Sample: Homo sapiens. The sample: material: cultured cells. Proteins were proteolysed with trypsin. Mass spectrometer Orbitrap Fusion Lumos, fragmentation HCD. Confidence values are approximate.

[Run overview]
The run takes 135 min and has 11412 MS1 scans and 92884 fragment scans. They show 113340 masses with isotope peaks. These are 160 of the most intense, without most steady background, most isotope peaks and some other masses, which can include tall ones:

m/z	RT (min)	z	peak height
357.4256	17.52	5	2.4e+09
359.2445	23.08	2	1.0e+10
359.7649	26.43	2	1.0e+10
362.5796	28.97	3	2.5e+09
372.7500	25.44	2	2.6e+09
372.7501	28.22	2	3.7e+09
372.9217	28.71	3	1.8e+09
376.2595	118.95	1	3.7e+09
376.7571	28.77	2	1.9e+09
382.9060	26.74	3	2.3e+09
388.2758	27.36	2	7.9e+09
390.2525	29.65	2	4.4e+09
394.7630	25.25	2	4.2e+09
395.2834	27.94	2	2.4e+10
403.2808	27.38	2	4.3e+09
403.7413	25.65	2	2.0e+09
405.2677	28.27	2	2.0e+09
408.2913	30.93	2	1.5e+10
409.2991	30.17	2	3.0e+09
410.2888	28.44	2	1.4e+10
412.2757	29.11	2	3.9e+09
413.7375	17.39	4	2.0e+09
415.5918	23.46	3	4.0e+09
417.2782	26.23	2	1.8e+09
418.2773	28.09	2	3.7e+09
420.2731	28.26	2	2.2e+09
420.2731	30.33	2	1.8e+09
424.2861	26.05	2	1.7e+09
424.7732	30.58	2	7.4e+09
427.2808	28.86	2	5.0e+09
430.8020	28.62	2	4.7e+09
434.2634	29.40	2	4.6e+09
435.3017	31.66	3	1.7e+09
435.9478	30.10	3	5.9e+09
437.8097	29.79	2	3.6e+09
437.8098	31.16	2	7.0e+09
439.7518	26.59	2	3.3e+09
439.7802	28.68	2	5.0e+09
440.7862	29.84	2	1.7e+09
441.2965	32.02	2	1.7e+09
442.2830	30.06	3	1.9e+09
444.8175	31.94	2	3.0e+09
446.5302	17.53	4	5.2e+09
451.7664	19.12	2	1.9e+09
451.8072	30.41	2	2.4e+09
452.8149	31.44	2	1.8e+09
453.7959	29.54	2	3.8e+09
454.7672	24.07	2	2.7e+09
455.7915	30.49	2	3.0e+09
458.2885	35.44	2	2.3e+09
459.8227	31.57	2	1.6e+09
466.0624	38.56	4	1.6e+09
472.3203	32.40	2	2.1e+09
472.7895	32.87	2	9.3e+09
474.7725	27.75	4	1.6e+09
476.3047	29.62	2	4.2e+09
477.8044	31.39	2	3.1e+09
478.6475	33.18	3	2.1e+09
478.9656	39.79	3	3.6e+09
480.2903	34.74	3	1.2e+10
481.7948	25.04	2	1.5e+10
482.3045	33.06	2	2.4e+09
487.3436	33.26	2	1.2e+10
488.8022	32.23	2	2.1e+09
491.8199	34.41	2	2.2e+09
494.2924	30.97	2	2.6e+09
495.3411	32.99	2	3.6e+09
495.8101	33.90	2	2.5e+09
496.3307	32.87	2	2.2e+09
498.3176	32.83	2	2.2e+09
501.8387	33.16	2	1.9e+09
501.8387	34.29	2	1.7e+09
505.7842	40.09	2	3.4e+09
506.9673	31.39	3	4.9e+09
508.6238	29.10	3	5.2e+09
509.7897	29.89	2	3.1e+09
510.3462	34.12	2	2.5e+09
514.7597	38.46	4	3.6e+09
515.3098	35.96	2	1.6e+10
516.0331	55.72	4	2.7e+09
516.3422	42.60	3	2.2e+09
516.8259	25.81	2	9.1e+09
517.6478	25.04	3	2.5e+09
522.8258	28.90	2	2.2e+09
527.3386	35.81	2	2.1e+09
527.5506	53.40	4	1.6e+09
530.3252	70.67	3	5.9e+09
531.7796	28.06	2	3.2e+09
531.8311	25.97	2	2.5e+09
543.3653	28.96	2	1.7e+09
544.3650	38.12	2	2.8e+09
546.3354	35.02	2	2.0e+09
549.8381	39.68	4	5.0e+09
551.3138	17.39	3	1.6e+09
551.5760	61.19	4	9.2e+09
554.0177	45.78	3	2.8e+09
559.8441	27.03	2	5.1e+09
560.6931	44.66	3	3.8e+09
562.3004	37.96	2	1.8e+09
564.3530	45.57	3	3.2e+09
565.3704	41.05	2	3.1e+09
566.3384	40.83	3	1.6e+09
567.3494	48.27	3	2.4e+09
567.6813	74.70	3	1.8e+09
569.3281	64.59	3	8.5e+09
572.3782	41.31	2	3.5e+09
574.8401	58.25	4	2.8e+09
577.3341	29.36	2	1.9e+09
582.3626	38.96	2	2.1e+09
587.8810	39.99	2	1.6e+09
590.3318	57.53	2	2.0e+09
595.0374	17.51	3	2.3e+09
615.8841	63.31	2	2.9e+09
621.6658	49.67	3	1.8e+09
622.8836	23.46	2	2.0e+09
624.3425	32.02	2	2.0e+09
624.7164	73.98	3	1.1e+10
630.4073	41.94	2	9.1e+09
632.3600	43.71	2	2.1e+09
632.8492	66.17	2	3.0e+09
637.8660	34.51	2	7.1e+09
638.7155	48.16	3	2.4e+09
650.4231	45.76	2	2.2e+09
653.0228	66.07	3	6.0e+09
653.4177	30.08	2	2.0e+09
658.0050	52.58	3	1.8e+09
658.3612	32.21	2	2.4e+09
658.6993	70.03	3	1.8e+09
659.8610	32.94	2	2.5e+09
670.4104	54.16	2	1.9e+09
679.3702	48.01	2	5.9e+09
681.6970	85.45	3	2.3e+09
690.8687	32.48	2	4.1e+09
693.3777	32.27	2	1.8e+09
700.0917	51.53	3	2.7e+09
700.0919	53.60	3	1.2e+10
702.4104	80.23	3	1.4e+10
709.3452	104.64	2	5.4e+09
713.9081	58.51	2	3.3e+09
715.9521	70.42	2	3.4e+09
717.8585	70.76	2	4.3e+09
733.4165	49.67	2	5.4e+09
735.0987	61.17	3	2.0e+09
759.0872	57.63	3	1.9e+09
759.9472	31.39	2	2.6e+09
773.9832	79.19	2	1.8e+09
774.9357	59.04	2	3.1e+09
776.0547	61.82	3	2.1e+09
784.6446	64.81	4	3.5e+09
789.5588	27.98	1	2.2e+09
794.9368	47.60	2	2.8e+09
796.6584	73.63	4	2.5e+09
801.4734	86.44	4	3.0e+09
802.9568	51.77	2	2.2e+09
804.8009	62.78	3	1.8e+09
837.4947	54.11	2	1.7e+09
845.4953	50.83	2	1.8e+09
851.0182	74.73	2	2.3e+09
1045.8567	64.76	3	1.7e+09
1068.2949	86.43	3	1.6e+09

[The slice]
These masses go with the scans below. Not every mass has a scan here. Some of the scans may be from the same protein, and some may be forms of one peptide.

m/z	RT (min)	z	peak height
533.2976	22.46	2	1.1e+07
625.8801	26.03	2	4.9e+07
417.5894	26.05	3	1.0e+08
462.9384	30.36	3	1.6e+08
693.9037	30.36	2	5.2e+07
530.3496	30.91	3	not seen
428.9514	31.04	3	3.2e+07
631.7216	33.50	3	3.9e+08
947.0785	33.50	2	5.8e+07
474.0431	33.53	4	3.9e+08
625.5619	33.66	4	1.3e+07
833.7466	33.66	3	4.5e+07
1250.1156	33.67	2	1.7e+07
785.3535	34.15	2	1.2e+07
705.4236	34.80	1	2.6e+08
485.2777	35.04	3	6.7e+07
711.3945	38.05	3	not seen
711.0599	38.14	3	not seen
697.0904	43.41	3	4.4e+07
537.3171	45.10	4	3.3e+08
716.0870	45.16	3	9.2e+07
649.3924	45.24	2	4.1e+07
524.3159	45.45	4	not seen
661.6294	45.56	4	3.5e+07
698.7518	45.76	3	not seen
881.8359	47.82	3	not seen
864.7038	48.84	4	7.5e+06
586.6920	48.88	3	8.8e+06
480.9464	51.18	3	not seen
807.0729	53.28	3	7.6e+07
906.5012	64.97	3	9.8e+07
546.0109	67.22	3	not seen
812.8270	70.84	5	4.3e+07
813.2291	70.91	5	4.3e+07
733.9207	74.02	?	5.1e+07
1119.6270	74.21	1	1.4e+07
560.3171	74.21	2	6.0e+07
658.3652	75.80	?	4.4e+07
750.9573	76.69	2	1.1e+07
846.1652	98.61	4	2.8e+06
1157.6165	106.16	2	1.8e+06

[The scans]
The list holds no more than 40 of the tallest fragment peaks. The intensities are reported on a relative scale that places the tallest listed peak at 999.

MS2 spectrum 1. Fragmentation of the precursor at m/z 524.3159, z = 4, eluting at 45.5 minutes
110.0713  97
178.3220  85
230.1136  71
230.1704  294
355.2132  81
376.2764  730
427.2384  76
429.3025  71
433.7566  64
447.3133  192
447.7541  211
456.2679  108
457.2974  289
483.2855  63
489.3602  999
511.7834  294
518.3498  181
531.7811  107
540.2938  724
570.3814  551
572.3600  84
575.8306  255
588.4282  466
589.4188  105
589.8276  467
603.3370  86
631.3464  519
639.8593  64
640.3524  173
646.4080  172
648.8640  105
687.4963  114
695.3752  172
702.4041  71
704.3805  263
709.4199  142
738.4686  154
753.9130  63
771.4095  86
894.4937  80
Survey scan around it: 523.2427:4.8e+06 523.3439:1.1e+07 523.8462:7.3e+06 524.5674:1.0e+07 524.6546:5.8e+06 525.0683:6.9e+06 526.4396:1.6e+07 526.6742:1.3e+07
Annotation:
  110.0713 imm. H
  230.1136 internal-TQ
  230.1704 cleaved tag
  355.2132 b5++
  376.2764 y1
  447.7541 b7++
  489.3602 y2
  511.7834 b8++
  531.7811 b9-NH3++
  540.2938 b9++
  572.3600 b4
  588.4282 y3
  589.8276 b10++
  631.3464 b11-H2O++
  640.3524 b11++
  687.4963 y4
  695.3752 b12-H2O++
  704.3805 b12++
  709.4199 b5
  753.9130 b13++
  894.4937 b7
Likeliest peptide: [TMT6plex]-IATGHGQQGVTQVVLK[TMT6plex]
Match probability: 99%
From: Host cell factor 1 (HCFC1, P51610)

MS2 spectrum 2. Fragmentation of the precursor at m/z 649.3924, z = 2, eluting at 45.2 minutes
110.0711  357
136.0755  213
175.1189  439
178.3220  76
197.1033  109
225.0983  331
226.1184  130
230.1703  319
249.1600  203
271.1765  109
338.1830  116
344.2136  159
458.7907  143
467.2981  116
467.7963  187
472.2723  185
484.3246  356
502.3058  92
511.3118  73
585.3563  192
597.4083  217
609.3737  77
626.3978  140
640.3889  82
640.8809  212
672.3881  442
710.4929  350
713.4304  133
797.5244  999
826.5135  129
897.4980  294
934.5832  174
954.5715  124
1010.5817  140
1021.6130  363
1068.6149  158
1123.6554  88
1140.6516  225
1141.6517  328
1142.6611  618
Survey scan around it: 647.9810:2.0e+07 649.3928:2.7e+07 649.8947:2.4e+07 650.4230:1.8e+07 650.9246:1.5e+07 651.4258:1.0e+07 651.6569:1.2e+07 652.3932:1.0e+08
Annotation:
  175.1189 y1
  230.1703 cleaved tag
  271.1765 y2-NH3
  344.2136 b1
  472.2723 b2
  585.3563 b3
  609.3737 y5-NH3
  626.3978 y5
  640.3889 p-H2O++
  640.8809 p-NH3++
  672.3881 b4
  713.4304 y6
  826.5135 y7
  897.4980 b6
  954.5715 y8
  1010.5817 b7
Likeliest peptide: [TMT6plex]-NQLSPQLLR
Match probability: 99%
From: GTPase Era, mitochondrial (ERAL1, O75616)

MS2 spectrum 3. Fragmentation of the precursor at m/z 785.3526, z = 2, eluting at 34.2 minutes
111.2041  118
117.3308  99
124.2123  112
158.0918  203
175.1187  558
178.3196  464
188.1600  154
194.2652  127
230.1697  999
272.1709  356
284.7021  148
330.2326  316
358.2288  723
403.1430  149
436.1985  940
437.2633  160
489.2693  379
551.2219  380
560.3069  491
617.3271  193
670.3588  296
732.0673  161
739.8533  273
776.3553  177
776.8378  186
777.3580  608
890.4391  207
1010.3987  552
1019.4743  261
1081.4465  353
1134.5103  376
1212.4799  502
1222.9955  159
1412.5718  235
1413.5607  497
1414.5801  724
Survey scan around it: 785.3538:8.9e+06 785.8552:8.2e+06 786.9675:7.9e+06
Annotation:
  158.0918 y1-NH3
  175.1187 y1
  230.1697 cleaved tag
  330.2326 a1
  358.2288 b1
  436.1985 y3
  489.2693 b2
  551.2219 y4
  560.3069 b3
  617.3271 b4
  776.3553 p-H2O++
  776.8378 p-NH3++
  777.3580 b5
  890.4391 b6
  1010.3987 y8
  1019.4743 b7
  1081.4465 y9
  1134.5103 b8
  1212.4799 y10
Likeliest peptide: [TMT6plex]-QMAGC[Carbamidomethyl]LEDC[Carbamidomethyl]TR
Match probability: 99%
From: DNA-directed RNA polymerase, mitochondrial (POLRMT, O00411)

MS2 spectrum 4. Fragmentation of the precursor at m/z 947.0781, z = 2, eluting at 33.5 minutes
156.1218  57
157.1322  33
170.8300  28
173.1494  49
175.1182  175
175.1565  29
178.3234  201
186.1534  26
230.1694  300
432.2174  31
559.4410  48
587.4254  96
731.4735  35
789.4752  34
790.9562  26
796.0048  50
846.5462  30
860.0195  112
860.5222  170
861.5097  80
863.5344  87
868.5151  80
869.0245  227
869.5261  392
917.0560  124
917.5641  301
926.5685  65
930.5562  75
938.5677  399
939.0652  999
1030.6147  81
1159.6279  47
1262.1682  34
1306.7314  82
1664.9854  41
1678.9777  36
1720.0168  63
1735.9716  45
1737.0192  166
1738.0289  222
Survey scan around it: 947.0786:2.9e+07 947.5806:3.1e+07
Annotation:
  175.1182 y1
  230.1694 cleaved tag
  432.2174 y3
  587.4254 b1
  731.4735 b6++
  789.4752 y4
  860.0195 b8++
  860.5222 b8++ isotope
  863.5344 b3
  938.5677 p-NH3++
  1030.6147 y6
  1306.7314 y8
Likeliest peptide: [TMT6plex]-K[TMT6plex]FEQLK[TMT6plex]QER
Match probability: 99%
From: Polyadenylate-binding protein 4 (PABPC4, Q13310)

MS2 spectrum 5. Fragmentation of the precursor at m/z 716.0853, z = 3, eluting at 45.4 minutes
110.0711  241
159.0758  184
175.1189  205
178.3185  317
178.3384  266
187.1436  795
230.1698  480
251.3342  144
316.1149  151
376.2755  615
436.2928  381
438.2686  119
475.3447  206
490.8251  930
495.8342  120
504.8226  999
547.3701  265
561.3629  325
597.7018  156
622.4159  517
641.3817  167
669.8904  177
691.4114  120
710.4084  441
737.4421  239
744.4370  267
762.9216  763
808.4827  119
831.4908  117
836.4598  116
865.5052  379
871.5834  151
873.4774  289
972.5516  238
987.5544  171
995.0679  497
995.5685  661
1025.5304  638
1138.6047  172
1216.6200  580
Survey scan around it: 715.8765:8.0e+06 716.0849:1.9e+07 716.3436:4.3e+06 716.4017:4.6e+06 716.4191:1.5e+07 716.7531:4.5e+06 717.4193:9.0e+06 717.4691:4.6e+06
Annotation:
  110.0711 imm. H
  230.1698 cleaved tag
  376.2755 y1
  436.2928 b4++
  475.3447 y2
  504.8226 b5++
  561.3629 b6++
  622.4159 y3
  641.3817 b7++
  669.8904 b8++
  710.4084 p-NH3+++
  737.4421 y4
  762.9216 b10++
  808.4827 y5
  836.4598 b11++
  865.5052 y6
  871.5834 b4
  1025.5304 y7
  1138.6047 y8
Likeliest peptide: [TMT6plex]-GK[TMT6plex]LNHLC[Carbamidomethyl]GADFVK[TMT6plex]
Match probability: 99%
From: Phosphoacetylglucosamine mutase (PGM3, O95394)

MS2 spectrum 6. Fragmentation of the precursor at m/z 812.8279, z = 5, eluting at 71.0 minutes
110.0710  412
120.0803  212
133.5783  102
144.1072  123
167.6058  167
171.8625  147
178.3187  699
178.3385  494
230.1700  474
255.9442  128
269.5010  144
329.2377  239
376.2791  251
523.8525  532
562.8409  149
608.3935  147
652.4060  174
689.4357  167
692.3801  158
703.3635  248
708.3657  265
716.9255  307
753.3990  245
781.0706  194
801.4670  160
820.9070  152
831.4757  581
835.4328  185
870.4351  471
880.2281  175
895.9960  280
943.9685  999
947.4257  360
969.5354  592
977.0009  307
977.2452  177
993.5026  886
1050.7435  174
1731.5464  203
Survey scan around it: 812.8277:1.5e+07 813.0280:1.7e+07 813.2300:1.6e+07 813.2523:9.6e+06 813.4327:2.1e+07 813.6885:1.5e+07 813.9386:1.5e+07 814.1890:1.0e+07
Annotation:
  110.0710 imm. H
  120.0803 imm. F
  230.1700 cleaved tag
  329.2377 b1
  376.2791 y1
  523.8525 y5++
  652.4060 y8++
  689.4357 y4
  692.3801 y14+++
  703.3635 b4
  708.3657 b15+++
  716.9255 y9++
  753.3990 b10++
  831.4757 y11++
  870.4351 b12++
  895.9960 y12++
  943.9685 b13++
  947.4257 b6
  969.5354 y13++
  993.5026 b14++
Likeliest peptide: [TMT6plex]-VVC[Carbamidomethyl]DEN[Deamidated]GSK[TMT6plex]GYAFVHFETQEAADK[TMT6plex]AIEK[TMT6plex]
Match probability: 98%
From: Polyadenylate-binding protein 4 (PABPC4, Q13310)

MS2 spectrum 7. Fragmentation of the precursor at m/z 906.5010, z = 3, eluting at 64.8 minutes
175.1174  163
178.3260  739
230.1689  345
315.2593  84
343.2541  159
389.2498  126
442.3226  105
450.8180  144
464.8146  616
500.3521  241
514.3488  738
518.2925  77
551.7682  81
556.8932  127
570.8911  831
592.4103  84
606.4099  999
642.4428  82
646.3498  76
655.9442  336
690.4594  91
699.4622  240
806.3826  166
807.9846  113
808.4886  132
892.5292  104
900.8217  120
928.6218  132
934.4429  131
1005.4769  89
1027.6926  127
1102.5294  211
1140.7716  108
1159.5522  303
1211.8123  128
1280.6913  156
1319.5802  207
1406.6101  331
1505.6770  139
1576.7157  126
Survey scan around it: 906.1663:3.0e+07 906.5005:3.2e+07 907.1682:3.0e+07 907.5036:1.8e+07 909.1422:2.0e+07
Annotation: no assignments
Likeliest peptide: unidentified

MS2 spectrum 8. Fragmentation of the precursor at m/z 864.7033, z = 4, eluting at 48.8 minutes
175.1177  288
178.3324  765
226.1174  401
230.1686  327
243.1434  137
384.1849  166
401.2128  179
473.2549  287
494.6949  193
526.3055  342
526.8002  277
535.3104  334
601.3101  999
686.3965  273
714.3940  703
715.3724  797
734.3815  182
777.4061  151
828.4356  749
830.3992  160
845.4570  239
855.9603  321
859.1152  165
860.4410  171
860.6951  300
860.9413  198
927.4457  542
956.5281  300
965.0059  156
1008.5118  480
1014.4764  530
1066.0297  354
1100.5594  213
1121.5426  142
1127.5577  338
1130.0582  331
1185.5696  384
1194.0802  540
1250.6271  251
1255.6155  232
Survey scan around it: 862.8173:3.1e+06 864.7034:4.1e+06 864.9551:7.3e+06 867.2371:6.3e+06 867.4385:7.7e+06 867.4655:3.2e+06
Annotation:
  175.1177 y1
  230.1686 cleaved tag
  384.1849 y3-NH3
  401.2128 y3
  526.3055 b8-H2O++
  526.8002 b8-NH3++
  535.3104 b8++
  715.3724 y7
  830.3992 y8
  860.4410 p-NH3++++
  860.6951 p-NH3++++ isotope
  860.9413 p-NH3++++ 2nd isotope
  927.4457 y9
  956.5281 b7
  965.0059 y16++
  1008.5118 y17++
  1014.4764 y10
  1066.0297 y18++
  1121.5426 y19-NH3++
  1127.5577 y11
  1130.0582 y19++
  1185.5696 y20-NH3++
  1194.0802 y20++
  1250.6271 y21++
  1255.6155 y12
Likeliest peptide: GGEQINK[TMT6plex]IQQDSGC[Carbamidomethyl]K[TMT6plex]VQISPDSGGLPER
Match probability: 99%
From: Far upstream element-binding protein 2 (KHSRP, Q92945)

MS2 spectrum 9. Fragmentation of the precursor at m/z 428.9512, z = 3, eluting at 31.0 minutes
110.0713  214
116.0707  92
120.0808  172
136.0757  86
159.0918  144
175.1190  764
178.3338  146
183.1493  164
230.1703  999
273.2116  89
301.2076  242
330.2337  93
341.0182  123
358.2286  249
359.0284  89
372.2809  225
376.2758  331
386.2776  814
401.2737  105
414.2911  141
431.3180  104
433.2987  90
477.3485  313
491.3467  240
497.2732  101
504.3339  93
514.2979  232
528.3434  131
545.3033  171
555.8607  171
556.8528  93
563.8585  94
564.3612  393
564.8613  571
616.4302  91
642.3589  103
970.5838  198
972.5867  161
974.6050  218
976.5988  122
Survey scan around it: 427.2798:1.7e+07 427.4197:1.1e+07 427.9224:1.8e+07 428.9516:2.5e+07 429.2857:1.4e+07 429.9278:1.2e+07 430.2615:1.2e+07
Annotation:
  175.1190 y1
  230.1703 cleaved tag
  273.2116 a1
  301.2076 b1
  386.2776 b3++
  414.2911 b2
  491.3467 b5++
  497.2732 y4-NH3
  514.2979 y4
Likeliest peptide: [TMT6plex]-ALK[TMT6plex]PIER
Match probability: 98%
From: Nuclear receptor coactivator 7 (NCOA7, Q8NI08)

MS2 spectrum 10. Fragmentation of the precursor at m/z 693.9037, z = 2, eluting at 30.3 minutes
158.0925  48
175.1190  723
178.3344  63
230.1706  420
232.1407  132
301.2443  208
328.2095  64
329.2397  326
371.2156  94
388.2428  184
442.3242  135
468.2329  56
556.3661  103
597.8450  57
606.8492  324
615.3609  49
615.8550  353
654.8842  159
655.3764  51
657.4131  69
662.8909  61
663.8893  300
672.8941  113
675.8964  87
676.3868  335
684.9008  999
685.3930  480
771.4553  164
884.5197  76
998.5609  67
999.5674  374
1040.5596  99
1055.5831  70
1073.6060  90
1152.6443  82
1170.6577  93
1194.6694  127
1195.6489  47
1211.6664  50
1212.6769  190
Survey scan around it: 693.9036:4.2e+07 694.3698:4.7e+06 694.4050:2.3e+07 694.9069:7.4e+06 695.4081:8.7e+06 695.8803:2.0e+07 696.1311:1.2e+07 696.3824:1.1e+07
Annotation:
  158.0925 y1-NH3
  175.1190 y1
  230.1706 cleaved tag
  301.2443 a1
  329.2397 b1
  371.2156 y3-NH3
  388.2428 y3
  442.3242 b2
  556.3661 b3
  597.8450 b9-H2O++
  606.8492 b9++
  657.4131 b4
  684.9008 p-H2O++
  685.3930 p-NH3++
  771.4553 b5
  999.5674 b7
  1040.5596 y9-H2O
  1194.6694 b9-H2O
Likeliest peptide: [TMT6plex]-VLNTNIDGRR
Match probability: 99%
From: Small ribosomal subunit protein uS13 (RPS18, P62269)

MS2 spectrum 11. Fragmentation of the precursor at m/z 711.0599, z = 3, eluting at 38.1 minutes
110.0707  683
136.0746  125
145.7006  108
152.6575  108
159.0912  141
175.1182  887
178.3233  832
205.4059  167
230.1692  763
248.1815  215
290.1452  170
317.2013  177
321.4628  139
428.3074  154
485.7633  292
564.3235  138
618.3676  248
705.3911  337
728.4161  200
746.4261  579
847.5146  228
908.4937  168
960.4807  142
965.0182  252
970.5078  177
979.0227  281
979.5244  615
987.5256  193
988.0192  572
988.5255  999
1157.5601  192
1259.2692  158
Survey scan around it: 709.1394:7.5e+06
Annotation:
  110.0707 imm. H
  159.0912 imm. W
  175.1182 y1
  230.1692 cleaved tag
  290.1452 y2
  317.2013 b1
  485.7633 b7++
  618.3676 b4
  705.3911 p-NH3+++
  728.4161 b5-H2O
  746.4261 b5
  847.5146 y5
  970.5078 b7
  979.0227 b13++
  979.5244 b13++ isotope
Likeliest peptide: [TMT6plex]-SSLTQHSWQSLK[TMT6plex]DR
Match probability: 99%
From: Telomeric repeat-binding factor 2-interacting protein 1 (TERF2IP, Q9NYB0)

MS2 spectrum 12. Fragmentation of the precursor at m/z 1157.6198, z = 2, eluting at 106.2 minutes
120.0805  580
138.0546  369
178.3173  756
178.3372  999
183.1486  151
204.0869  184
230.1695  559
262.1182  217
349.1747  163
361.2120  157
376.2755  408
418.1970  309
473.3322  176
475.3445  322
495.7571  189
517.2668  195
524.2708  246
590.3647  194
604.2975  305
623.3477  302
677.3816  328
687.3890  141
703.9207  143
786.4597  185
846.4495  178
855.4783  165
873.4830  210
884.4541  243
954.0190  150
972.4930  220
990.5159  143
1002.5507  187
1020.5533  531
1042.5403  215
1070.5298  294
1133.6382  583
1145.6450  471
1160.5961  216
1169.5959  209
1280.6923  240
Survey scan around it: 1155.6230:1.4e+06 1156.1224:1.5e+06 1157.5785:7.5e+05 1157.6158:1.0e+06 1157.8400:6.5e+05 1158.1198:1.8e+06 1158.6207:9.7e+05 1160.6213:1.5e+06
Annotation:
  120.0805 imm. F
  230.1695 cleaved tag
  262.1182 internal-FGG
  361.2120 b1
  376.2755 y1
  475.3445 y2
  524.2708 b2
  590.3647 y3
  623.3477 b3
  687.3890 y4-H2O
  846.4495 y13++
  884.4541 b6
  1042.5403 a7
  1070.5298 b7
  1145.6450 y8
  1169.5959 b8
Likeliest peptide: [TMT6plex]-MYVFGGWVPLVMDDVK[TMT6plex]
Match probability: 99%
From: Host cell factor 1 (HCFC1, P51610)

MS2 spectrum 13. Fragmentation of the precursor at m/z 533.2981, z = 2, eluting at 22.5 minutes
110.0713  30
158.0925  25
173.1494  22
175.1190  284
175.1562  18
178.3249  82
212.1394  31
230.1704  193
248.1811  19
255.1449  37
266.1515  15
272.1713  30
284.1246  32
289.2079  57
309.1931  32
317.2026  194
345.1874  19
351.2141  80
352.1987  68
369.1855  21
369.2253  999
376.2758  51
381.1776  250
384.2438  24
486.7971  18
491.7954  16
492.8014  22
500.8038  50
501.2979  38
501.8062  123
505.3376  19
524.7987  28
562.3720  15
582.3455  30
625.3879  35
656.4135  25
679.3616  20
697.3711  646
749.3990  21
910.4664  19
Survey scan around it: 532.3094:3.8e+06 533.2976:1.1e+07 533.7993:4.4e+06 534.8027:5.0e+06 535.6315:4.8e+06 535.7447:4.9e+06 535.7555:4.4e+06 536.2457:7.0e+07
Annotation:
  158.0925 y1-NH3
  175.1190 y1
  230.1704 cleaved tag
  255.1449 y2-NH3
  266.1515 internal-PPA
  272.1713 y2
  284.1246 internal-PAD
  289.2079 a1
  317.2026 b1
  351.2141 y3-H2O
  352.1987 y3-NH3
  369.2253 y3
  381.1776 internal-PPAD
  582.3455 b4
  679.3616 b5-H2O
  697.3711 b5
  749.3990 y7
Likeliest peptide: [TMT6plex]-SPPADPPR
Match probability: 99%
From: Mitotic checkpoint serine/threonine-protein kinase BUB1 beta (BUB1B, O60566)

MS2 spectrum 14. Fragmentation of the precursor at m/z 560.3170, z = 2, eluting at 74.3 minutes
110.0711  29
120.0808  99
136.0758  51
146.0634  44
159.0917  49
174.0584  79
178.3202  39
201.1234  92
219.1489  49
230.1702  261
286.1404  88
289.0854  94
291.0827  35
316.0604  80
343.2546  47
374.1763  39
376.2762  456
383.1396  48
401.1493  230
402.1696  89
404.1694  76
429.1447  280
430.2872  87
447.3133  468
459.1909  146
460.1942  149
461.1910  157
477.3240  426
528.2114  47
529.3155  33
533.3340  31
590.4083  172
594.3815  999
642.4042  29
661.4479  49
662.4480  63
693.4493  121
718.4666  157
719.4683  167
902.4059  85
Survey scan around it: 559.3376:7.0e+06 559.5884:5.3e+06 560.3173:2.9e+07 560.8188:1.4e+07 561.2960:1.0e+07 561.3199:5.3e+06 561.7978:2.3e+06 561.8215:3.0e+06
Annotation:
  146.0634 a1
  174.0584 b1
  230.1702 cleaved tag
  286.1404 internal-DLG
  289.0854 b2
  374.1763 a3
  376.2762 y1
  402.1696 b3
  459.1909 b4
  477.3240 y2
  590.4083 y3
  661.4479 y4
  718.4666 y5
Likeliest peptide: [Acetyl]-MDLGAITK[TMT6plex]
Match probability: 99%
From: Phosphoacetylglucosamine mutase (PGM3, O95394)

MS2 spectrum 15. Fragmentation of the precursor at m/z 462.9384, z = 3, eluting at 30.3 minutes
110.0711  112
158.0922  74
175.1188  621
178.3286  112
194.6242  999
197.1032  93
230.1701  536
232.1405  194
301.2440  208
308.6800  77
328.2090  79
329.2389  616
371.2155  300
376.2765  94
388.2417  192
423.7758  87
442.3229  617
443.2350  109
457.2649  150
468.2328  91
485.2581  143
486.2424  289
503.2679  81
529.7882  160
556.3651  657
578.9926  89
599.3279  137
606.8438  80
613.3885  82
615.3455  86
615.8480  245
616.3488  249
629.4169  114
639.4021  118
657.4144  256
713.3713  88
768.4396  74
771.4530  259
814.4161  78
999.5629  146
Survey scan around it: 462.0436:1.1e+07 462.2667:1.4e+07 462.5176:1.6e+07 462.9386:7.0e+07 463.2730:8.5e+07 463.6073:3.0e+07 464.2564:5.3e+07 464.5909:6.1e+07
The same neutral mass as scan 10, at another charge and at about the same time. Recurring here: scan 10's b2, b3, b4, b5, b7, b9++, y1 and y3.
Annotation:
  158.0922 y1-NH3
  175.1188 y1
  194.6242 y3++
  230.1701 cleaved tag
  301.2440 a1
  308.6800 y5++
  329.2389 b1
  371.2155 y3-NH3
  388.2417 y3
  442.3229 b2
  457.2649 p-NH3+++
  485.2581 y4-H2O
  486.2424 y4-NH3
  503.2679 y4
  529.7882 y9++
  556.3651 b3
  599.3279 y5-NH3
  606.8438 b9++
  616.3488 y5
  629.4169 a4
  639.4021 b4-H2O
  657.4144 b4
  713.3713 y6-NH3
  771.4530 b5
  814.4161 y7-NH3
  999.5629 b7
Likeliest peptide: [TMT6plex]-VLNTNIDGRR
Match probability: 99%
From: Small ribosomal subunit protein uS13 (RPS18, P62269)

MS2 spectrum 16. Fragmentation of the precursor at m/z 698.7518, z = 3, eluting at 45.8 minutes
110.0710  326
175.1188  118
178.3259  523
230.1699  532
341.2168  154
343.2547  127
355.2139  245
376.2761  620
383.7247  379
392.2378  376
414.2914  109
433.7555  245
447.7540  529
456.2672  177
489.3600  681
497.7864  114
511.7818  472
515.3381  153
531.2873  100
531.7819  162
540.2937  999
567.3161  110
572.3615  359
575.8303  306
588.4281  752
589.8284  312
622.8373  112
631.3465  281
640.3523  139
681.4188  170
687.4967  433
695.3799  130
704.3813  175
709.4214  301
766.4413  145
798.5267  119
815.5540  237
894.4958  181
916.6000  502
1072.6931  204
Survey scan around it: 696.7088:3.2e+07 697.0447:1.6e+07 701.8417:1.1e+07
Same neutral mass as scan 1, at another charge and at about the same time. Shared peaks include that scan's b9++, b10++, b11++, b12++, y1, y2, y3 and y4.
Annotation:
  110.0710 imm. H
  230.1699 cleaved tag
  343.2547 b1
  355.2139 b5++
  376.2761 y1
  383.7247 b6++
  414.2914 b2
  447.7540 b7++
  489.3600 y2
  511.7818 b8++
  515.3381 b3
  531.2873 b9-H2O++
  531.7819 b9-NH3++
  540.2937 b9++
  572.3615 b4
  588.4281 y3
  589.8284 b10++
  631.3465 b11-H2O++
  640.3523 b11++
  687.4967 y4
  695.3799 b12-H2O++
  704.3813 b12++
  709.4214 b5
  766.4413 b6
  798.5267 y5-NH3
  815.5540 y5
  894.4958 b7
  916.6000 y6
  1072.6931 y8
Likeliest peptide: [TMT6plex]-IATGHGQQGVTQVVLK[TMT6plex]
Match probability: 99%
From: Host cell factor 1 (HCFC1, P51610)

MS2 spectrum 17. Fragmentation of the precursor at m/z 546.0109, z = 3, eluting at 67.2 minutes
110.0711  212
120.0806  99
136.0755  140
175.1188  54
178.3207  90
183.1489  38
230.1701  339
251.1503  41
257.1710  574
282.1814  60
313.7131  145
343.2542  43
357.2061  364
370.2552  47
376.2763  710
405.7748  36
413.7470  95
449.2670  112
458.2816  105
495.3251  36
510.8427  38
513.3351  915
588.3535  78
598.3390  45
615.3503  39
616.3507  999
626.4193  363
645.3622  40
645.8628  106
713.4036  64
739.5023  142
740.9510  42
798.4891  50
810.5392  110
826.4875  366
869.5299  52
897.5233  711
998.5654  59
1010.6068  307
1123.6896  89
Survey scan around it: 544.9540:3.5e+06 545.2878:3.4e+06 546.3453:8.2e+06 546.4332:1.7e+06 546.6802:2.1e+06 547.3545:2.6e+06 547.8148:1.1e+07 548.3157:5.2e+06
Annotation:
  110.0711 imm. H
  230.1701 cleaved tag
  251.1503 internal-LH
  257.1710 y2++
  282.1814 internal-APL
  313.7131 y3++
  343.2542 b1
  370.2552 y4++
  376.2763 y1
  405.7748 y5++
  458.2816 b2
  495.3251 y2-H2O
  510.8427 y7++
  513.3351 y2
  588.3535 a4
  598.3390 b4-H2O
  616.3507 b4
  626.4193 y3
  713.4036 b5
  739.5023 y4
  798.4891 a6
  810.5392 y5
  826.4875 b6
  869.5299 a7
  897.5233 b7
  1010.6068 b8
  1123.6896 b9
Likeliest peptide: [TMT6plex]-IDSAPLALLHK[TMT6plex]
Match probability: 99%
From: Serine/threonine-protein kinase Chk1 (CHEK1, O14757)

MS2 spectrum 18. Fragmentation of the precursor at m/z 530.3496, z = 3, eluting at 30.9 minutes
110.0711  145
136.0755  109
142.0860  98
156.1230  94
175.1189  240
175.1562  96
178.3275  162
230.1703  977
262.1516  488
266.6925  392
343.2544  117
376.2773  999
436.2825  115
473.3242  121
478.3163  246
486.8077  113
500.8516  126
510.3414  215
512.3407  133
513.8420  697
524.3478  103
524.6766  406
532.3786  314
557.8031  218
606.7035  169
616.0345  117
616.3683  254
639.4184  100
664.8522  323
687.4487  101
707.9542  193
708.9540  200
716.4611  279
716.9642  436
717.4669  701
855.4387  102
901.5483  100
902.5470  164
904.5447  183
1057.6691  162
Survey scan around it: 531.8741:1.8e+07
Annotation: no assignments
Likeliest peptide: no peptide assigned

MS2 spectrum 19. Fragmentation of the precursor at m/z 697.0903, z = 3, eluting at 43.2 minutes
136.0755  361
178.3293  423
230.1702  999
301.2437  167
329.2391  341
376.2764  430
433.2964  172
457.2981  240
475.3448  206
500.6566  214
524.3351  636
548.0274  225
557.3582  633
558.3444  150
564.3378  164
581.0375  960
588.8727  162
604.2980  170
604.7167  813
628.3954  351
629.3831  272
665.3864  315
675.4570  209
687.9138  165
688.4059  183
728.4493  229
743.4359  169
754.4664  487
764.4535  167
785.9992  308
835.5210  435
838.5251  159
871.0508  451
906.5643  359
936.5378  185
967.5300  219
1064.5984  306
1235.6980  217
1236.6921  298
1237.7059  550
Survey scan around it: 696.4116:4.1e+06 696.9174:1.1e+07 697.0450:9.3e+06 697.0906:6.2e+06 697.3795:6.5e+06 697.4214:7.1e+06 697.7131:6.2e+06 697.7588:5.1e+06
Annotation:
  230.1702 cleaved tag
  785.9992 b9++
  835.5210 b10++
  871.0508 b11++
  906.5643 b12++
Likeliest peptide: [TMT6plex]-K[TMT6plex]EAAQK[TMT6plex]VGAVAAATS
Match probability: 90%
From: Polyadenylate-binding protein 4 (PABPC4, Q13310)
Probably co-isolated: [TMT6plex]-VQTAVTMGK[TMT6plex], 2+, precursor 696.92. Ions: y1 376.2764, y2 433.2964, b2 457.2981, b3 558.3444, y3 564.3378, b4 629.3831, y4 665.3864, b5 728.4493, y5 764.4535, y7 936.5378, y8 1064.5984

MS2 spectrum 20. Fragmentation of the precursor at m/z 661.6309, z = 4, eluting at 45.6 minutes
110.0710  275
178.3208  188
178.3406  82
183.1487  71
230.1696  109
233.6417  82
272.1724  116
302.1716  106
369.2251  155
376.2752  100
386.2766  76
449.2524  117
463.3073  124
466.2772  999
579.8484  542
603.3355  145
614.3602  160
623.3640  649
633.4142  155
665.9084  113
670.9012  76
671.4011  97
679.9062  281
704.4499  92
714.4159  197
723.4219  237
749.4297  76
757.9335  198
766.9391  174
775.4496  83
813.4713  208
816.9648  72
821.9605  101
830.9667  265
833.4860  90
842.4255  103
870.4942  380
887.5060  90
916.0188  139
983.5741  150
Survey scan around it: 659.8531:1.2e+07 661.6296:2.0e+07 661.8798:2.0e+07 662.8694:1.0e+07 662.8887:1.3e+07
Annotation:
  110.0710 imm. H
  230.1696 cleaved tag
  233.6417 y4++
  272.1724 y2
  302.1716 y5++
  369.2251 y3
  386.2766 b3++
  449.2524 y4-NH3
  466.2772 y4
  579.8484 b7++
  603.3355 y5
  614.3602 b8-H2O++
  623.3640 b8++
  670.9012 b9-H2O++
  671.4011 b9-H2O++ isotope
  679.9062 b9++
  714.4159 b10-H2O++
  723.4219 b10++
  757.9335 b11-H2O++
  766.9391 b11++
  813.4713 y7
  821.9605 b12-H2O++
  830.9667 b12++
  870.4942 y8
  887.5060 b13++
  916.0188 b14++
  983.5741 y9
Likeliest peptide: [TMT6plex]-K[TMT6plex]LASQGDSISSQLGPIHPPPR
Match probability: 99%
From: Far upstream element-binding protein 2 (KHSRP, Q92945)

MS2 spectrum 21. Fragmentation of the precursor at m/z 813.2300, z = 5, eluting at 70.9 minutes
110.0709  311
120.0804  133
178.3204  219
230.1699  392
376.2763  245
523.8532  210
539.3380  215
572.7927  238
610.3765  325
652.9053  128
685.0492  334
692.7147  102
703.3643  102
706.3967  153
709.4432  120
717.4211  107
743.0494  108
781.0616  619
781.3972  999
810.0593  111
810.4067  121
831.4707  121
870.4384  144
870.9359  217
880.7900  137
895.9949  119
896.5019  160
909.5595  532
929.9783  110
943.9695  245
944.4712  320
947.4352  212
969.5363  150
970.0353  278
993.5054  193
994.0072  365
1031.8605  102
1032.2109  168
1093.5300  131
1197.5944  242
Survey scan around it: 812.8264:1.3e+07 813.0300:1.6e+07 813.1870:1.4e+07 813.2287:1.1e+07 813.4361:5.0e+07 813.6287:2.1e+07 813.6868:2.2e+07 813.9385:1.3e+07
Annotation:
  110.0709 imm. H
  120.0804 imm. F
  230.1699 cleaved tag
  376.2763 y1
  523.8532 y5++
  703.3643 b4
  831.4707 y11++
  870.4384 b12++
  870.9359 b12++ isotope
  895.9949 y12++
  896.5019 y12++ isotope
  943.9695 b13++
  944.4712 b13++ isotope
  947.4352 b6
  969.5363 y13++
  970.0353 y13++ isotope
  993.5054 b14++
  994.0072 b14++ isotope
Likeliest peptide: [TMT6plex]-VVC[Carbamidomethyl]DEN[Deamidated]GSK[TMT6plex]GYAFVHFETQEAADK[TMT6plex]AIEK[TMT6plex] via the M+2 peak
Match probability: 80%
From: Polyadenylate-binding protein 4 (PABPC4, Q13310), if the peptide is right

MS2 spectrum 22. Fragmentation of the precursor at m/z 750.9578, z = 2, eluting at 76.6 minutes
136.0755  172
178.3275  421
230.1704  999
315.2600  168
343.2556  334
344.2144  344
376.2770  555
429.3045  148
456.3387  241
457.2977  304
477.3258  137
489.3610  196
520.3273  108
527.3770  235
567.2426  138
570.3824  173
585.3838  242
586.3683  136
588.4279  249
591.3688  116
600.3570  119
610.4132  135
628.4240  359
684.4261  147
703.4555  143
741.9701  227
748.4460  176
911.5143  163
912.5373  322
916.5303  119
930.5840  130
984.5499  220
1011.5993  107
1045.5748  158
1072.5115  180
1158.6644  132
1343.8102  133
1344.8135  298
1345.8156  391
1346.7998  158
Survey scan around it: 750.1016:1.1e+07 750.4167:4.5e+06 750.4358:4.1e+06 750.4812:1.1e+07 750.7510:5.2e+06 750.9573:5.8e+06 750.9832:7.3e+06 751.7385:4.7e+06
Annotation:
  136.0755 imm. Y
  230.1704 cleaved tag
  315.2600 a1
  343.2556 b1
  376.2770 y1
  456.3387 b2
  477.3258 y2
  585.3838 b3
  748.4460 b4
  911.5143 b5
  916.5303 y5
  1045.5748 y6
  1158.6644 y7
Likeliest peptide: [TMT6plex]-LIEYYLTK[TMT6plex]
Match probability: 99%
From: Nuclear receptor coactivator 7 (NCOA7, Q8NI08)
Probably co-isolated: [TMT6plex]-GDVVNQDDLYQALASGK[TMT6plex], 3+, precursor 751.07. Ions: y3 520.3273, y4 591.3688, b4 600.3570, b8 1072.5115

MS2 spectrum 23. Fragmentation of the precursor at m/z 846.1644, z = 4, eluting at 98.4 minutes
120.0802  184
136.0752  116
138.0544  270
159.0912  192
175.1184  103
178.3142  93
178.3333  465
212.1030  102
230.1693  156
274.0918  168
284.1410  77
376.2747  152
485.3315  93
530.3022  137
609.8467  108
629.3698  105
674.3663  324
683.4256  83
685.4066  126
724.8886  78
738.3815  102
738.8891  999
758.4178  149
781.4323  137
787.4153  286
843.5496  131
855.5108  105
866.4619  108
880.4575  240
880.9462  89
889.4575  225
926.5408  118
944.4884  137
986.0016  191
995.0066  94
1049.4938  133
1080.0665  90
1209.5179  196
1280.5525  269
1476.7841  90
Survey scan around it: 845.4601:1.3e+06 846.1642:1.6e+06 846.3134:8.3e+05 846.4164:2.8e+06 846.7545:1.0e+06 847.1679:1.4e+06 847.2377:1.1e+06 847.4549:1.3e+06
Annotation:
  159.0912 imm. W
  175.1184 y1
  230.1693 cleaved tag
  284.1410 internal-PW
  530.3022 y5
  609.8467 b6++
  629.3698 y6
  674.3663 b7++
  738.8891 b8++
  758.4178 y7
  787.4153 b9++
  880.4575 b10++
  889.4575 y8
  944.4884 b11++
  986.0016 b12-H2O++
  995.0066 b12++
  1049.4938 y9
  1209.5179 y10
  1280.5525 y11
  1476.7841 b8
Likeliest peptide: [TMT6plex]-K[TMT6plex]WWMGAEEPWQTLAC[Carbamidomethyl]C[Carbamidomethyl]MEVANAVR
Match probability: 99%
From: DNA-directed RNA polymerase, mitochondrial (POLRMT, O00411)

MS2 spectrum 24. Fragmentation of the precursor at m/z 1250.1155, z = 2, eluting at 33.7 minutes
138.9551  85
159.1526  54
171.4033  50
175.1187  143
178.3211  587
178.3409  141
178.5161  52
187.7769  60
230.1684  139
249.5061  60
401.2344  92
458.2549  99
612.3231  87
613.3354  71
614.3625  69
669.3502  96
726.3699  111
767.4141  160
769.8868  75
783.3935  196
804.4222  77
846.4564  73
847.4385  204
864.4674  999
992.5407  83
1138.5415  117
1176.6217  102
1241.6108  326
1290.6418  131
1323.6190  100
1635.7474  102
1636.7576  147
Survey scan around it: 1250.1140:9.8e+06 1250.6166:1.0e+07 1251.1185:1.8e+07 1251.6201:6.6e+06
Annotation:
  175.1187 y1
  230.1684 cleaved tag
  401.2344 b3
  458.2549 b4
  612.3231 b6
  613.3354 y7
  669.3502 b7
  726.3699 b8
  767.4141 y9
  783.3935 b9
  847.4385 y10-NH3
  864.4674 y10
  1138.5415 b14
  1176.6217 y13
  1241.6108 p-NH3++
  1290.6418 y15
  1323.6190 b17
  1635.7474 b20
  1636.7576 b20 isotope
Likeliest peptide: [TMT6plex]-GGGGPGGGGPGGGSAGGPSQPPGGGGPGIR
Match probability: 90%
From: Far upstream element-binding protein 2 (KHSRP, Q92945)

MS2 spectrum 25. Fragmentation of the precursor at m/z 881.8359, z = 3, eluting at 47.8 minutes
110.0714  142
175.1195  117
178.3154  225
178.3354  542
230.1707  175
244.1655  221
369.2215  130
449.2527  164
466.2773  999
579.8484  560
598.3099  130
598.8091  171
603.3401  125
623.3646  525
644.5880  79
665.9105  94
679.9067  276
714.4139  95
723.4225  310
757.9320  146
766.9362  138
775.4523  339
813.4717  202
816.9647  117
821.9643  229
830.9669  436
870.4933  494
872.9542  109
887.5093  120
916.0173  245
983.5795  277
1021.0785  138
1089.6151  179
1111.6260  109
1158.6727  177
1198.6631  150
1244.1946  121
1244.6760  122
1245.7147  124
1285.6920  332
Same neutral mass as scan 20, in a different charge state, but 2 min later. The peaks in common include scan 20's b13++, b14++, y3, y4, y5, y7, y8 and y9.
Annotation:
  110.0714 imm. H
  175.1195 y1
  230.1707 cleaved tag
  369.2215 y3
  449.2527 y4-NH3
  466.2773 y4
  579.8484 b7++
  603.3401 y5
  623.3646 b8++
  679.9067 b9++
  714.4139 b10-H2O++
  723.4225 b10++
  757.9320 b11-H2O++
  766.9362 b11++
  813.4717 y7
  821.9643 b12-H2O++
  830.9669 b12++
  870.4933 y8
  887.5093 b13++
  916.0173 b14++
  983.5795 y9
  1021.0785 b16++
  1089.6151 b17++
  1111.6260 y10
  1158.6727 b7
  1198.6631 y11
  1245.7147 b8
  1285.6920 y12
Likeliest peptide: [TMT6plex]-K[TMT6plex]LASQGDSISSQLGPIHPPPR
Match probability: 99%
From: Far upstream element-binding protein 2 (KHSRP, Q92945)

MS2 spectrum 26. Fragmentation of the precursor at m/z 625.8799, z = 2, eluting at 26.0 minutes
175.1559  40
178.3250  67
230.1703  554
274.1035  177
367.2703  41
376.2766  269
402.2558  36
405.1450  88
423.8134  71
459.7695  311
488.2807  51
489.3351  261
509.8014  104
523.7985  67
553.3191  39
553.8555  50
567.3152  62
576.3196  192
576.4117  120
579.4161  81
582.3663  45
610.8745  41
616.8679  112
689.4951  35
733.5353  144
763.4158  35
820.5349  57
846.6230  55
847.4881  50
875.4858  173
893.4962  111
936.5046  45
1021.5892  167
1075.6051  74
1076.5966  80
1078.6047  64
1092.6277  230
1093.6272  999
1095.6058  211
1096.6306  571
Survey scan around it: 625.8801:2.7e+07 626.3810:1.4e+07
Annotation:
  230.1703 cleaved tag
  274.1035 b3
  376.2766 y1
  405.1450 b4
  489.3351 y4++
  553.8555 y5++
  582.3663 y6++
  733.5353 y2
  846.6230 y3
  847.4881 a6
  875.4858 b6
Likeliest peptide: SGEMIK[TMT6plex]K[TMT6plex]
Match probability: 99%
From: Far upstream element-binding protein 2 (KHSRP, Q92945)

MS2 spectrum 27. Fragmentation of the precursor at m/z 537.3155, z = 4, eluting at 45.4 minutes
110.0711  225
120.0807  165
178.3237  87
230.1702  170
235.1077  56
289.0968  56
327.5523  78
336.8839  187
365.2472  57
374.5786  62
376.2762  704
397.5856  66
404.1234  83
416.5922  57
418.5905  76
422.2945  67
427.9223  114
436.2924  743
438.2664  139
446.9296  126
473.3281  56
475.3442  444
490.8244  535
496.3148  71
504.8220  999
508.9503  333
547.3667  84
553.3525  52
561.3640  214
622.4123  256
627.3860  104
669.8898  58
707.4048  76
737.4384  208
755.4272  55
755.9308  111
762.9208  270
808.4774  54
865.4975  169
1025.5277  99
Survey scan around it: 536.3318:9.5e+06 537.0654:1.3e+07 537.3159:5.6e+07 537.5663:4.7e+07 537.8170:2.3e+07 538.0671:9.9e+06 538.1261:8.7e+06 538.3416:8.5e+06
The same neutral mass as scan 5, in a different charge state and at about the same time. Recurring here: scan 5's b10++, y1, y2, y3, y4, y5, y6 and y7.
Annotation:
  110.0711 imm. H
  120.0807 imm. F
  230.1702 cleaved tag
  289.0968 internal-C[Carbamidomethyl]GA
  336.8839 b5+++
  374.5786 b6+++
  376.2762 y1
  404.1234 internal-C[Carbamidomethyl]GAD
  427.9223 b7+++
  436.2924 b4++
  446.9296 b8+++
  475.3442 y2
  504.8220 b5++
  508.9503 b10+++
  561.3640 b6++
  622.4123 y3
  669.8898 b8++
  737.4384 y4
  762.9208 b10++
  808.4774 y5
  865.4975 y6
  1025.5277 y7
Likeliest peptide: [TMT6plex]-GK[TMT6plex]LNHLC[Carbamidomethyl]GADFVK[TMT6plex]
Match probability: 99%
From: Phosphoacetylglucosamine mutase (PGM3, O95394)

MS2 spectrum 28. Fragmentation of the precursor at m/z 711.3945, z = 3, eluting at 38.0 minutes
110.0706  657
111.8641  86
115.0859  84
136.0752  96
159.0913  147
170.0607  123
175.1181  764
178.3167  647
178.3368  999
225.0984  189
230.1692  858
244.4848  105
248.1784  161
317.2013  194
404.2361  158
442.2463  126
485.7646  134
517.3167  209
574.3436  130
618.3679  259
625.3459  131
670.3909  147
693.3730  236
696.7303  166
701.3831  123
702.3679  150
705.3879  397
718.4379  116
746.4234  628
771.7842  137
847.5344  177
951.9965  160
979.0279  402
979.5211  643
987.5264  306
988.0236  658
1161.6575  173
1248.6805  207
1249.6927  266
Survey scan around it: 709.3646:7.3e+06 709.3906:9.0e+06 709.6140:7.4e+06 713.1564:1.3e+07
Annotation:
  110.0706 imm. H
  159.0913 imm. W
  175.1181 y1
  225.0984 internal-HS
  230.1692 cleaved tag
  317.2013 b1
  404.2361 b2
  442.2463 b6++
  485.7646 b7++
  517.3167 b3
  618.3679 b4
  693.3730 y9++
  705.3879 p-NH3+++
  746.4234 b5
  847.5344 y5
  979.0279 b13++
  979.5211 b13++ isotope
  1161.6575 y7
  1248.6805 y8
  1249.6927 y8 isotope
Likeliest peptide: [TMT6plex]-SSLTQHSWQSLK[TMT6plex]DR via the M+1 peak
Match probability: 99%
From: Telomeric repeat-binding factor 2-interacting protein 1 (TERF2IP, Q9NYB0)

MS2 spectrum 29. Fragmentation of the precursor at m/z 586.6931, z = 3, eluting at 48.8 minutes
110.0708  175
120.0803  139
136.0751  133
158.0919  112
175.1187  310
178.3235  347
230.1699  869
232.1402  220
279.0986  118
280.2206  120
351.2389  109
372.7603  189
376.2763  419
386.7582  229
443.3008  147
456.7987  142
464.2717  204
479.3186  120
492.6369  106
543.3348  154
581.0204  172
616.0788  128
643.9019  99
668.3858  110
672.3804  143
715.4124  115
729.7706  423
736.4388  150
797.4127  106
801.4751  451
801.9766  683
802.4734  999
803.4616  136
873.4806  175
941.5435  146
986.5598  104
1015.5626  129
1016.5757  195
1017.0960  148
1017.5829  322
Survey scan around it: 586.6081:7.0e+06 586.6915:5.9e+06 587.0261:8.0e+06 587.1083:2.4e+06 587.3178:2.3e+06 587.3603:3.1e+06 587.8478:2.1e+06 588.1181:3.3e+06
Annotation:
  158.0919 y1-NH3
  175.1187 y1
  230.1699 cleaved tag
  351.2389 b2++
  386.7582 b3++
  443.3008 b4++
  581.0204 p-NH3+++
  715.4124 y6
  873.4806 y8
  986.5598 y9
Likeliest peptide: [TMT6plex]-K[TMT6plex]NALASEIQGLR
Match probability: 90%
From: Multiple PDZ domain protein (MPDZ, O75970)

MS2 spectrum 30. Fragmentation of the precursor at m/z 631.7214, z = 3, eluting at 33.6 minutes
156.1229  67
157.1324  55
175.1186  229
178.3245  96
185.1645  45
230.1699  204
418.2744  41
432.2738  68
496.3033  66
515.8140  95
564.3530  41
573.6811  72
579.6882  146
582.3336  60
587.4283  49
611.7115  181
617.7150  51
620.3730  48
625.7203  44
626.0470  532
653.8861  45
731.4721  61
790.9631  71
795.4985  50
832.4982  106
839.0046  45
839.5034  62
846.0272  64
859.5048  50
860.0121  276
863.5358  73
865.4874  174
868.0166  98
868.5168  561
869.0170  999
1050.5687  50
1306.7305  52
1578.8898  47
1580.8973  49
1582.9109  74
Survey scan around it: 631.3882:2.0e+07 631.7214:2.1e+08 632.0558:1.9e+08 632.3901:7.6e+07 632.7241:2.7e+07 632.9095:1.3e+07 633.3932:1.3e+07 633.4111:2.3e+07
Same neutral mass as scan 4, in a different charge state and at about the same time. Recurring here: scan 4's b1, b3, b6++, b8++, y1 and y8.
Annotation:
  175.1186 y1
  230.1699 cleaved tag
  432.2738 b3++
  496.3033 b4++
  515.8140 y6++
  587.4283 b1
  625.7203 p-H2O+++
  626.0470 p-NH3+++
  731.4721 b6++
  795.4985 b7++
  860.0121 b8++
  863.5358 b3
  1306.7305 y8
Likeliest peptide: [TMT6plex]-K[TMT6plex]FEQLK[TMT6plex]QER
Match probability: 99%
From: Polyadenylate-binding protein 4 (PABPC4, Q13310)

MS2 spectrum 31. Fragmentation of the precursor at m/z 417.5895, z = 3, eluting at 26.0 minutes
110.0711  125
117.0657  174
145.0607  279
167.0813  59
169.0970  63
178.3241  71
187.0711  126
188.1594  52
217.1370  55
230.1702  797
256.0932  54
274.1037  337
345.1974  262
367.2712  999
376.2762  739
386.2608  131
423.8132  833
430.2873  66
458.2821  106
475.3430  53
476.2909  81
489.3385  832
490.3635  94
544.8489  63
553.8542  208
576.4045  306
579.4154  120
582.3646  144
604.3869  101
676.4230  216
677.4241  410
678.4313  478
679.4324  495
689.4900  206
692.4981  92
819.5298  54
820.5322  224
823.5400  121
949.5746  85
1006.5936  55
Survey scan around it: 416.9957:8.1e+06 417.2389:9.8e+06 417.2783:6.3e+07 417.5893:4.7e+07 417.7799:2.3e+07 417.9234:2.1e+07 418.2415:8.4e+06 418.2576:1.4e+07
Same neutral mass as scan 26, at another charge and at about the same time. Shared peaks include scan 26's b3, y1, y4++, y5++ and y6++.
Annotation:
  117.0657 a2
  145.0607 b2
  187.0711 internal-GE
  230.1702 cleaved tag
  256.0932 b3-H2O
  274.1037 b3
  367.2712 y2++
  376.2762 y1
  423.8132 y3++
  489.3385 y4++
  544.8489 y5-H2O++
  553.8542 y5++
  582.3646 y6++
Likeliest peptide: SGEMIK[TMT6plex]K[TMT6plex]
Match probability: 99%
From: Far upstream element-binding protein 2 (KHSRP, Q92945)

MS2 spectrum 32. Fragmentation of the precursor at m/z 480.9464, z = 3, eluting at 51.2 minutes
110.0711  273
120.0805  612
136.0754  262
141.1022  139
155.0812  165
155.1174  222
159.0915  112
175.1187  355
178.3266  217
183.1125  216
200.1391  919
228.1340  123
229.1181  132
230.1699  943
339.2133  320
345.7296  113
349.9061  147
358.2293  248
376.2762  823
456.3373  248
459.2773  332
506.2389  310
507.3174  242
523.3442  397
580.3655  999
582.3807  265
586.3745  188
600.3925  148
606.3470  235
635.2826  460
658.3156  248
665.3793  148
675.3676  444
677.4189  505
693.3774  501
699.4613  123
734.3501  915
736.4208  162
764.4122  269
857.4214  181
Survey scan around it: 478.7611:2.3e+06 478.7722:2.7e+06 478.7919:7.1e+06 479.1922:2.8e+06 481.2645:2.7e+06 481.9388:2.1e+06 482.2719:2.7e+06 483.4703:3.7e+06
Annotation:
  120.0805 imm. F
  155.0812 internal-PG
  230.1699 cleaved tag
  339.2133 y4++
  358.2293 b1
  376.2762 y1
  459.2773 b2
  523.3442 y2
  580.3655 y3
  606.3470 b3
  665.3793 a4
  675.3676 b4-H2O
  677.4189 y4
  693.3774 b4
  736.4208 a5
  764.4122 b5
Likeliest peptide: [TMT6plex]-QTFSAPGFK[TMT6plex]
Match probability: 99%
From: Autophagy-related protein 16-1 (ATG16L1, Q676U5)

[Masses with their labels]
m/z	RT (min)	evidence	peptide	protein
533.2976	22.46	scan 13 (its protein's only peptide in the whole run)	[TMT6plex]-SPPADPPR	BUB1B (rests on one peptide)
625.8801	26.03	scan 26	SGEMIK[TMT6plex]K[TMT6plex]	KHSRP
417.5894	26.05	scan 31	SGEMIK[TMT6plex]K[TMT6plex]	KHSRP
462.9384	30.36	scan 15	[TMT6plex]-VLNTNIDGRR	RPS18
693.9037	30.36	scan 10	[TMT6plex]-VLNTNIDGRR	RPS18
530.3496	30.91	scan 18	no label	-
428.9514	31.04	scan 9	[TMT6plex]-ALK[TMT6plex]PIER	NCOA7
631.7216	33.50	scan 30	[TMT6plex]-K[TMT6plex]FEQLK[TMT6plex]QER	PABPC4
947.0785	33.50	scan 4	[TMT6plex]-K[TMT6plex]FEQLK[TMT6plex]QER	PABPC4
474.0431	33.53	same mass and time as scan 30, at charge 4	[TMT6plex]-K[TMT6plex]FEQLK[TMT6plex]QER	PABPC4
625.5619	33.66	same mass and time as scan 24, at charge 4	[TMT6plex]-GGGGPGGGGPGGGSAGGPSQPPGGGGPGIR	KHSRP
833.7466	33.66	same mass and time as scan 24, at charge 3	[TMT6plex]-GGGGPGGGGPGGGSAGGPSQPPGGGGPGIR	KHSRP
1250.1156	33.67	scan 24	[TMT6plex]-GGGGPGGGGPGGGSAGGPSQPPGGGGPGIR	KHSRP
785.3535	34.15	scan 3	[TMT6plex]-QMAGC[Carbamidomethyl]LEDC[Carbamidomethyl]TR	POLRMT
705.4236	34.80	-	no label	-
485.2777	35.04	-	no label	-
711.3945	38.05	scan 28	[TMT6plex]-SSLTQHSWQSLK[TMT6plex]DR via the M+1 peak	TERF2IP
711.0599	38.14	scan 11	[TMT6plex]-SSLTQHSWQSLK[TMT6plex]DR	TERF2IP
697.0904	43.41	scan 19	[TMT6plex]-K[TMT6plex]EAAQK[TMT6plex]VGAVAAATS	PABPC4
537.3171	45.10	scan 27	[TMT6plex]-GK[TMT6plex]LNHLC[Carbamidomethyl]GADFVK[TMT6plex]	PGM3
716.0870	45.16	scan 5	[TMT6plex]-GK[TMT6plex]LNHLC[Carbamidomethyl]GADFVK[TMT6plex]	PGM3
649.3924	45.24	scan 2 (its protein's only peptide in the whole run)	[TMT6plex]-NQLSPQLLR	ERAL1 (rests on one peptide)
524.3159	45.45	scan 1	[TMT6plex]-IATGHGQQGVTQVVLK[TMT6plex]	HCFC1
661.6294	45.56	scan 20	[TMT6plex]-K[TMT6plex]LASQGDSISSQLGPIHPPPR	KHSRP
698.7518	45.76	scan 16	[TMT6plex]-IATGHGQQGVTQVVLK[TMT6plex]	HCFC1
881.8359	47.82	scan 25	[TMT6plex]-K[TMT6plex]LASQGDSISSQLGPIHPPPR	KHSRP
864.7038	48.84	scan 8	GGEQINK[TMT6plex]IQQDSGC[Carbamidomethyl]K[TMT6plex]VQISPDSGGLPER	KHSRP
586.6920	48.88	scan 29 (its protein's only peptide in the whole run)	[TMT6plex]-K[TMT6plex]NALASEIQGLR	MPDZ (rests on one peptide)
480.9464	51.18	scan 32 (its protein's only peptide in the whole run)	[TMT6plex]-QTFSAPGFK[TMT6plex]	ATG16L1 (rests on one peptide)
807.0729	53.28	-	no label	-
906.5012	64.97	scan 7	no label	-
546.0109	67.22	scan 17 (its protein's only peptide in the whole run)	[TMT6plex]-IDSAPLALLHK[TMT6plex]	CHEK1 (rests on one peptide)
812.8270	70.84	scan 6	[TMT6plex]-VVC[Carbamidomethyl]DEN[Deamidated]GSK[TMT6plex]GYAFVHFETQEAADK[TMT6plex]AIEK[TMT6plex]	PABPC4
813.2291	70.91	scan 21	[TMT6plex]-VVC[Carbamidomethyl]DEN[Deamidated]GSK[TMT6plex]GYAFVHFETQEAADK[TMT6plex]AIEK[TMT6plex] via the M+2 peak (uncertain)	PABPC4, if the peptide is right
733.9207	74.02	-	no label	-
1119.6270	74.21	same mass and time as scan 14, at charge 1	[Acetyl]-MDLGAITK[TMT6plex]	PGM3
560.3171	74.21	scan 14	[Acetyl]-MDLGAITK[TMT6plex]	PGM3
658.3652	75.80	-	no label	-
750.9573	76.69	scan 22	[TMT6plex]-LIEYYLTK[TMT6plex]	NCOA7
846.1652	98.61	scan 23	[TMT6plex]-K[TMT6plex]WWMGAEEPWQTLAC[Carbamidomethyl]C[Carbamidomethyl]MEVANAVR	POLRMT
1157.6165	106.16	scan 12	[TMT6plex]-MYVFGGWVPLVMDDVK[TMT6plex]	HCFC1

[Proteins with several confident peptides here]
- Scans 1, 12 and 16: 2 peptides of Host cell factor 1 (HCFC1, P51610). These scans cover residues 267-282 and 821-836 of its 2035 residues.
- Scans 3 and 23: 2 peptides of DNA-directed RNA polymerase, mitochondrial (POLRMT, O00411). These scans cover residues 170-180 and 883-906 of its 1230 residues.
- Scans 4, 6, 19 and 30: 3 peptides of Polyadenylate-binding protein 4 (PABPC4, Q13310). These scans cover residues 130-157, 279-287 and 630-644 of its 644 residues. Scan 21 may belong here too.
- Scans 5, 14 and 27: 2 peptides of Phosphoacetylglucosamine mutase (PGM3, O95394). These scans cover residues 1-8 and 243-255 of its 542 residues.
- Scans 8, 20, 24, 25, 26 and 31: 4 peptides of Far upstream element-binding protein 2 (KHSRP, Q92945). These scans cover residues 41-70, 122-142, 163-190 and 341-347 of its 711 residues.
- Scans 9 and 22: 2 peptides of Nuclear receptor coactivator 7 (NCOA7, Q8NI08). These scans cover residues 199-205 and 522-529 of its 942 residues.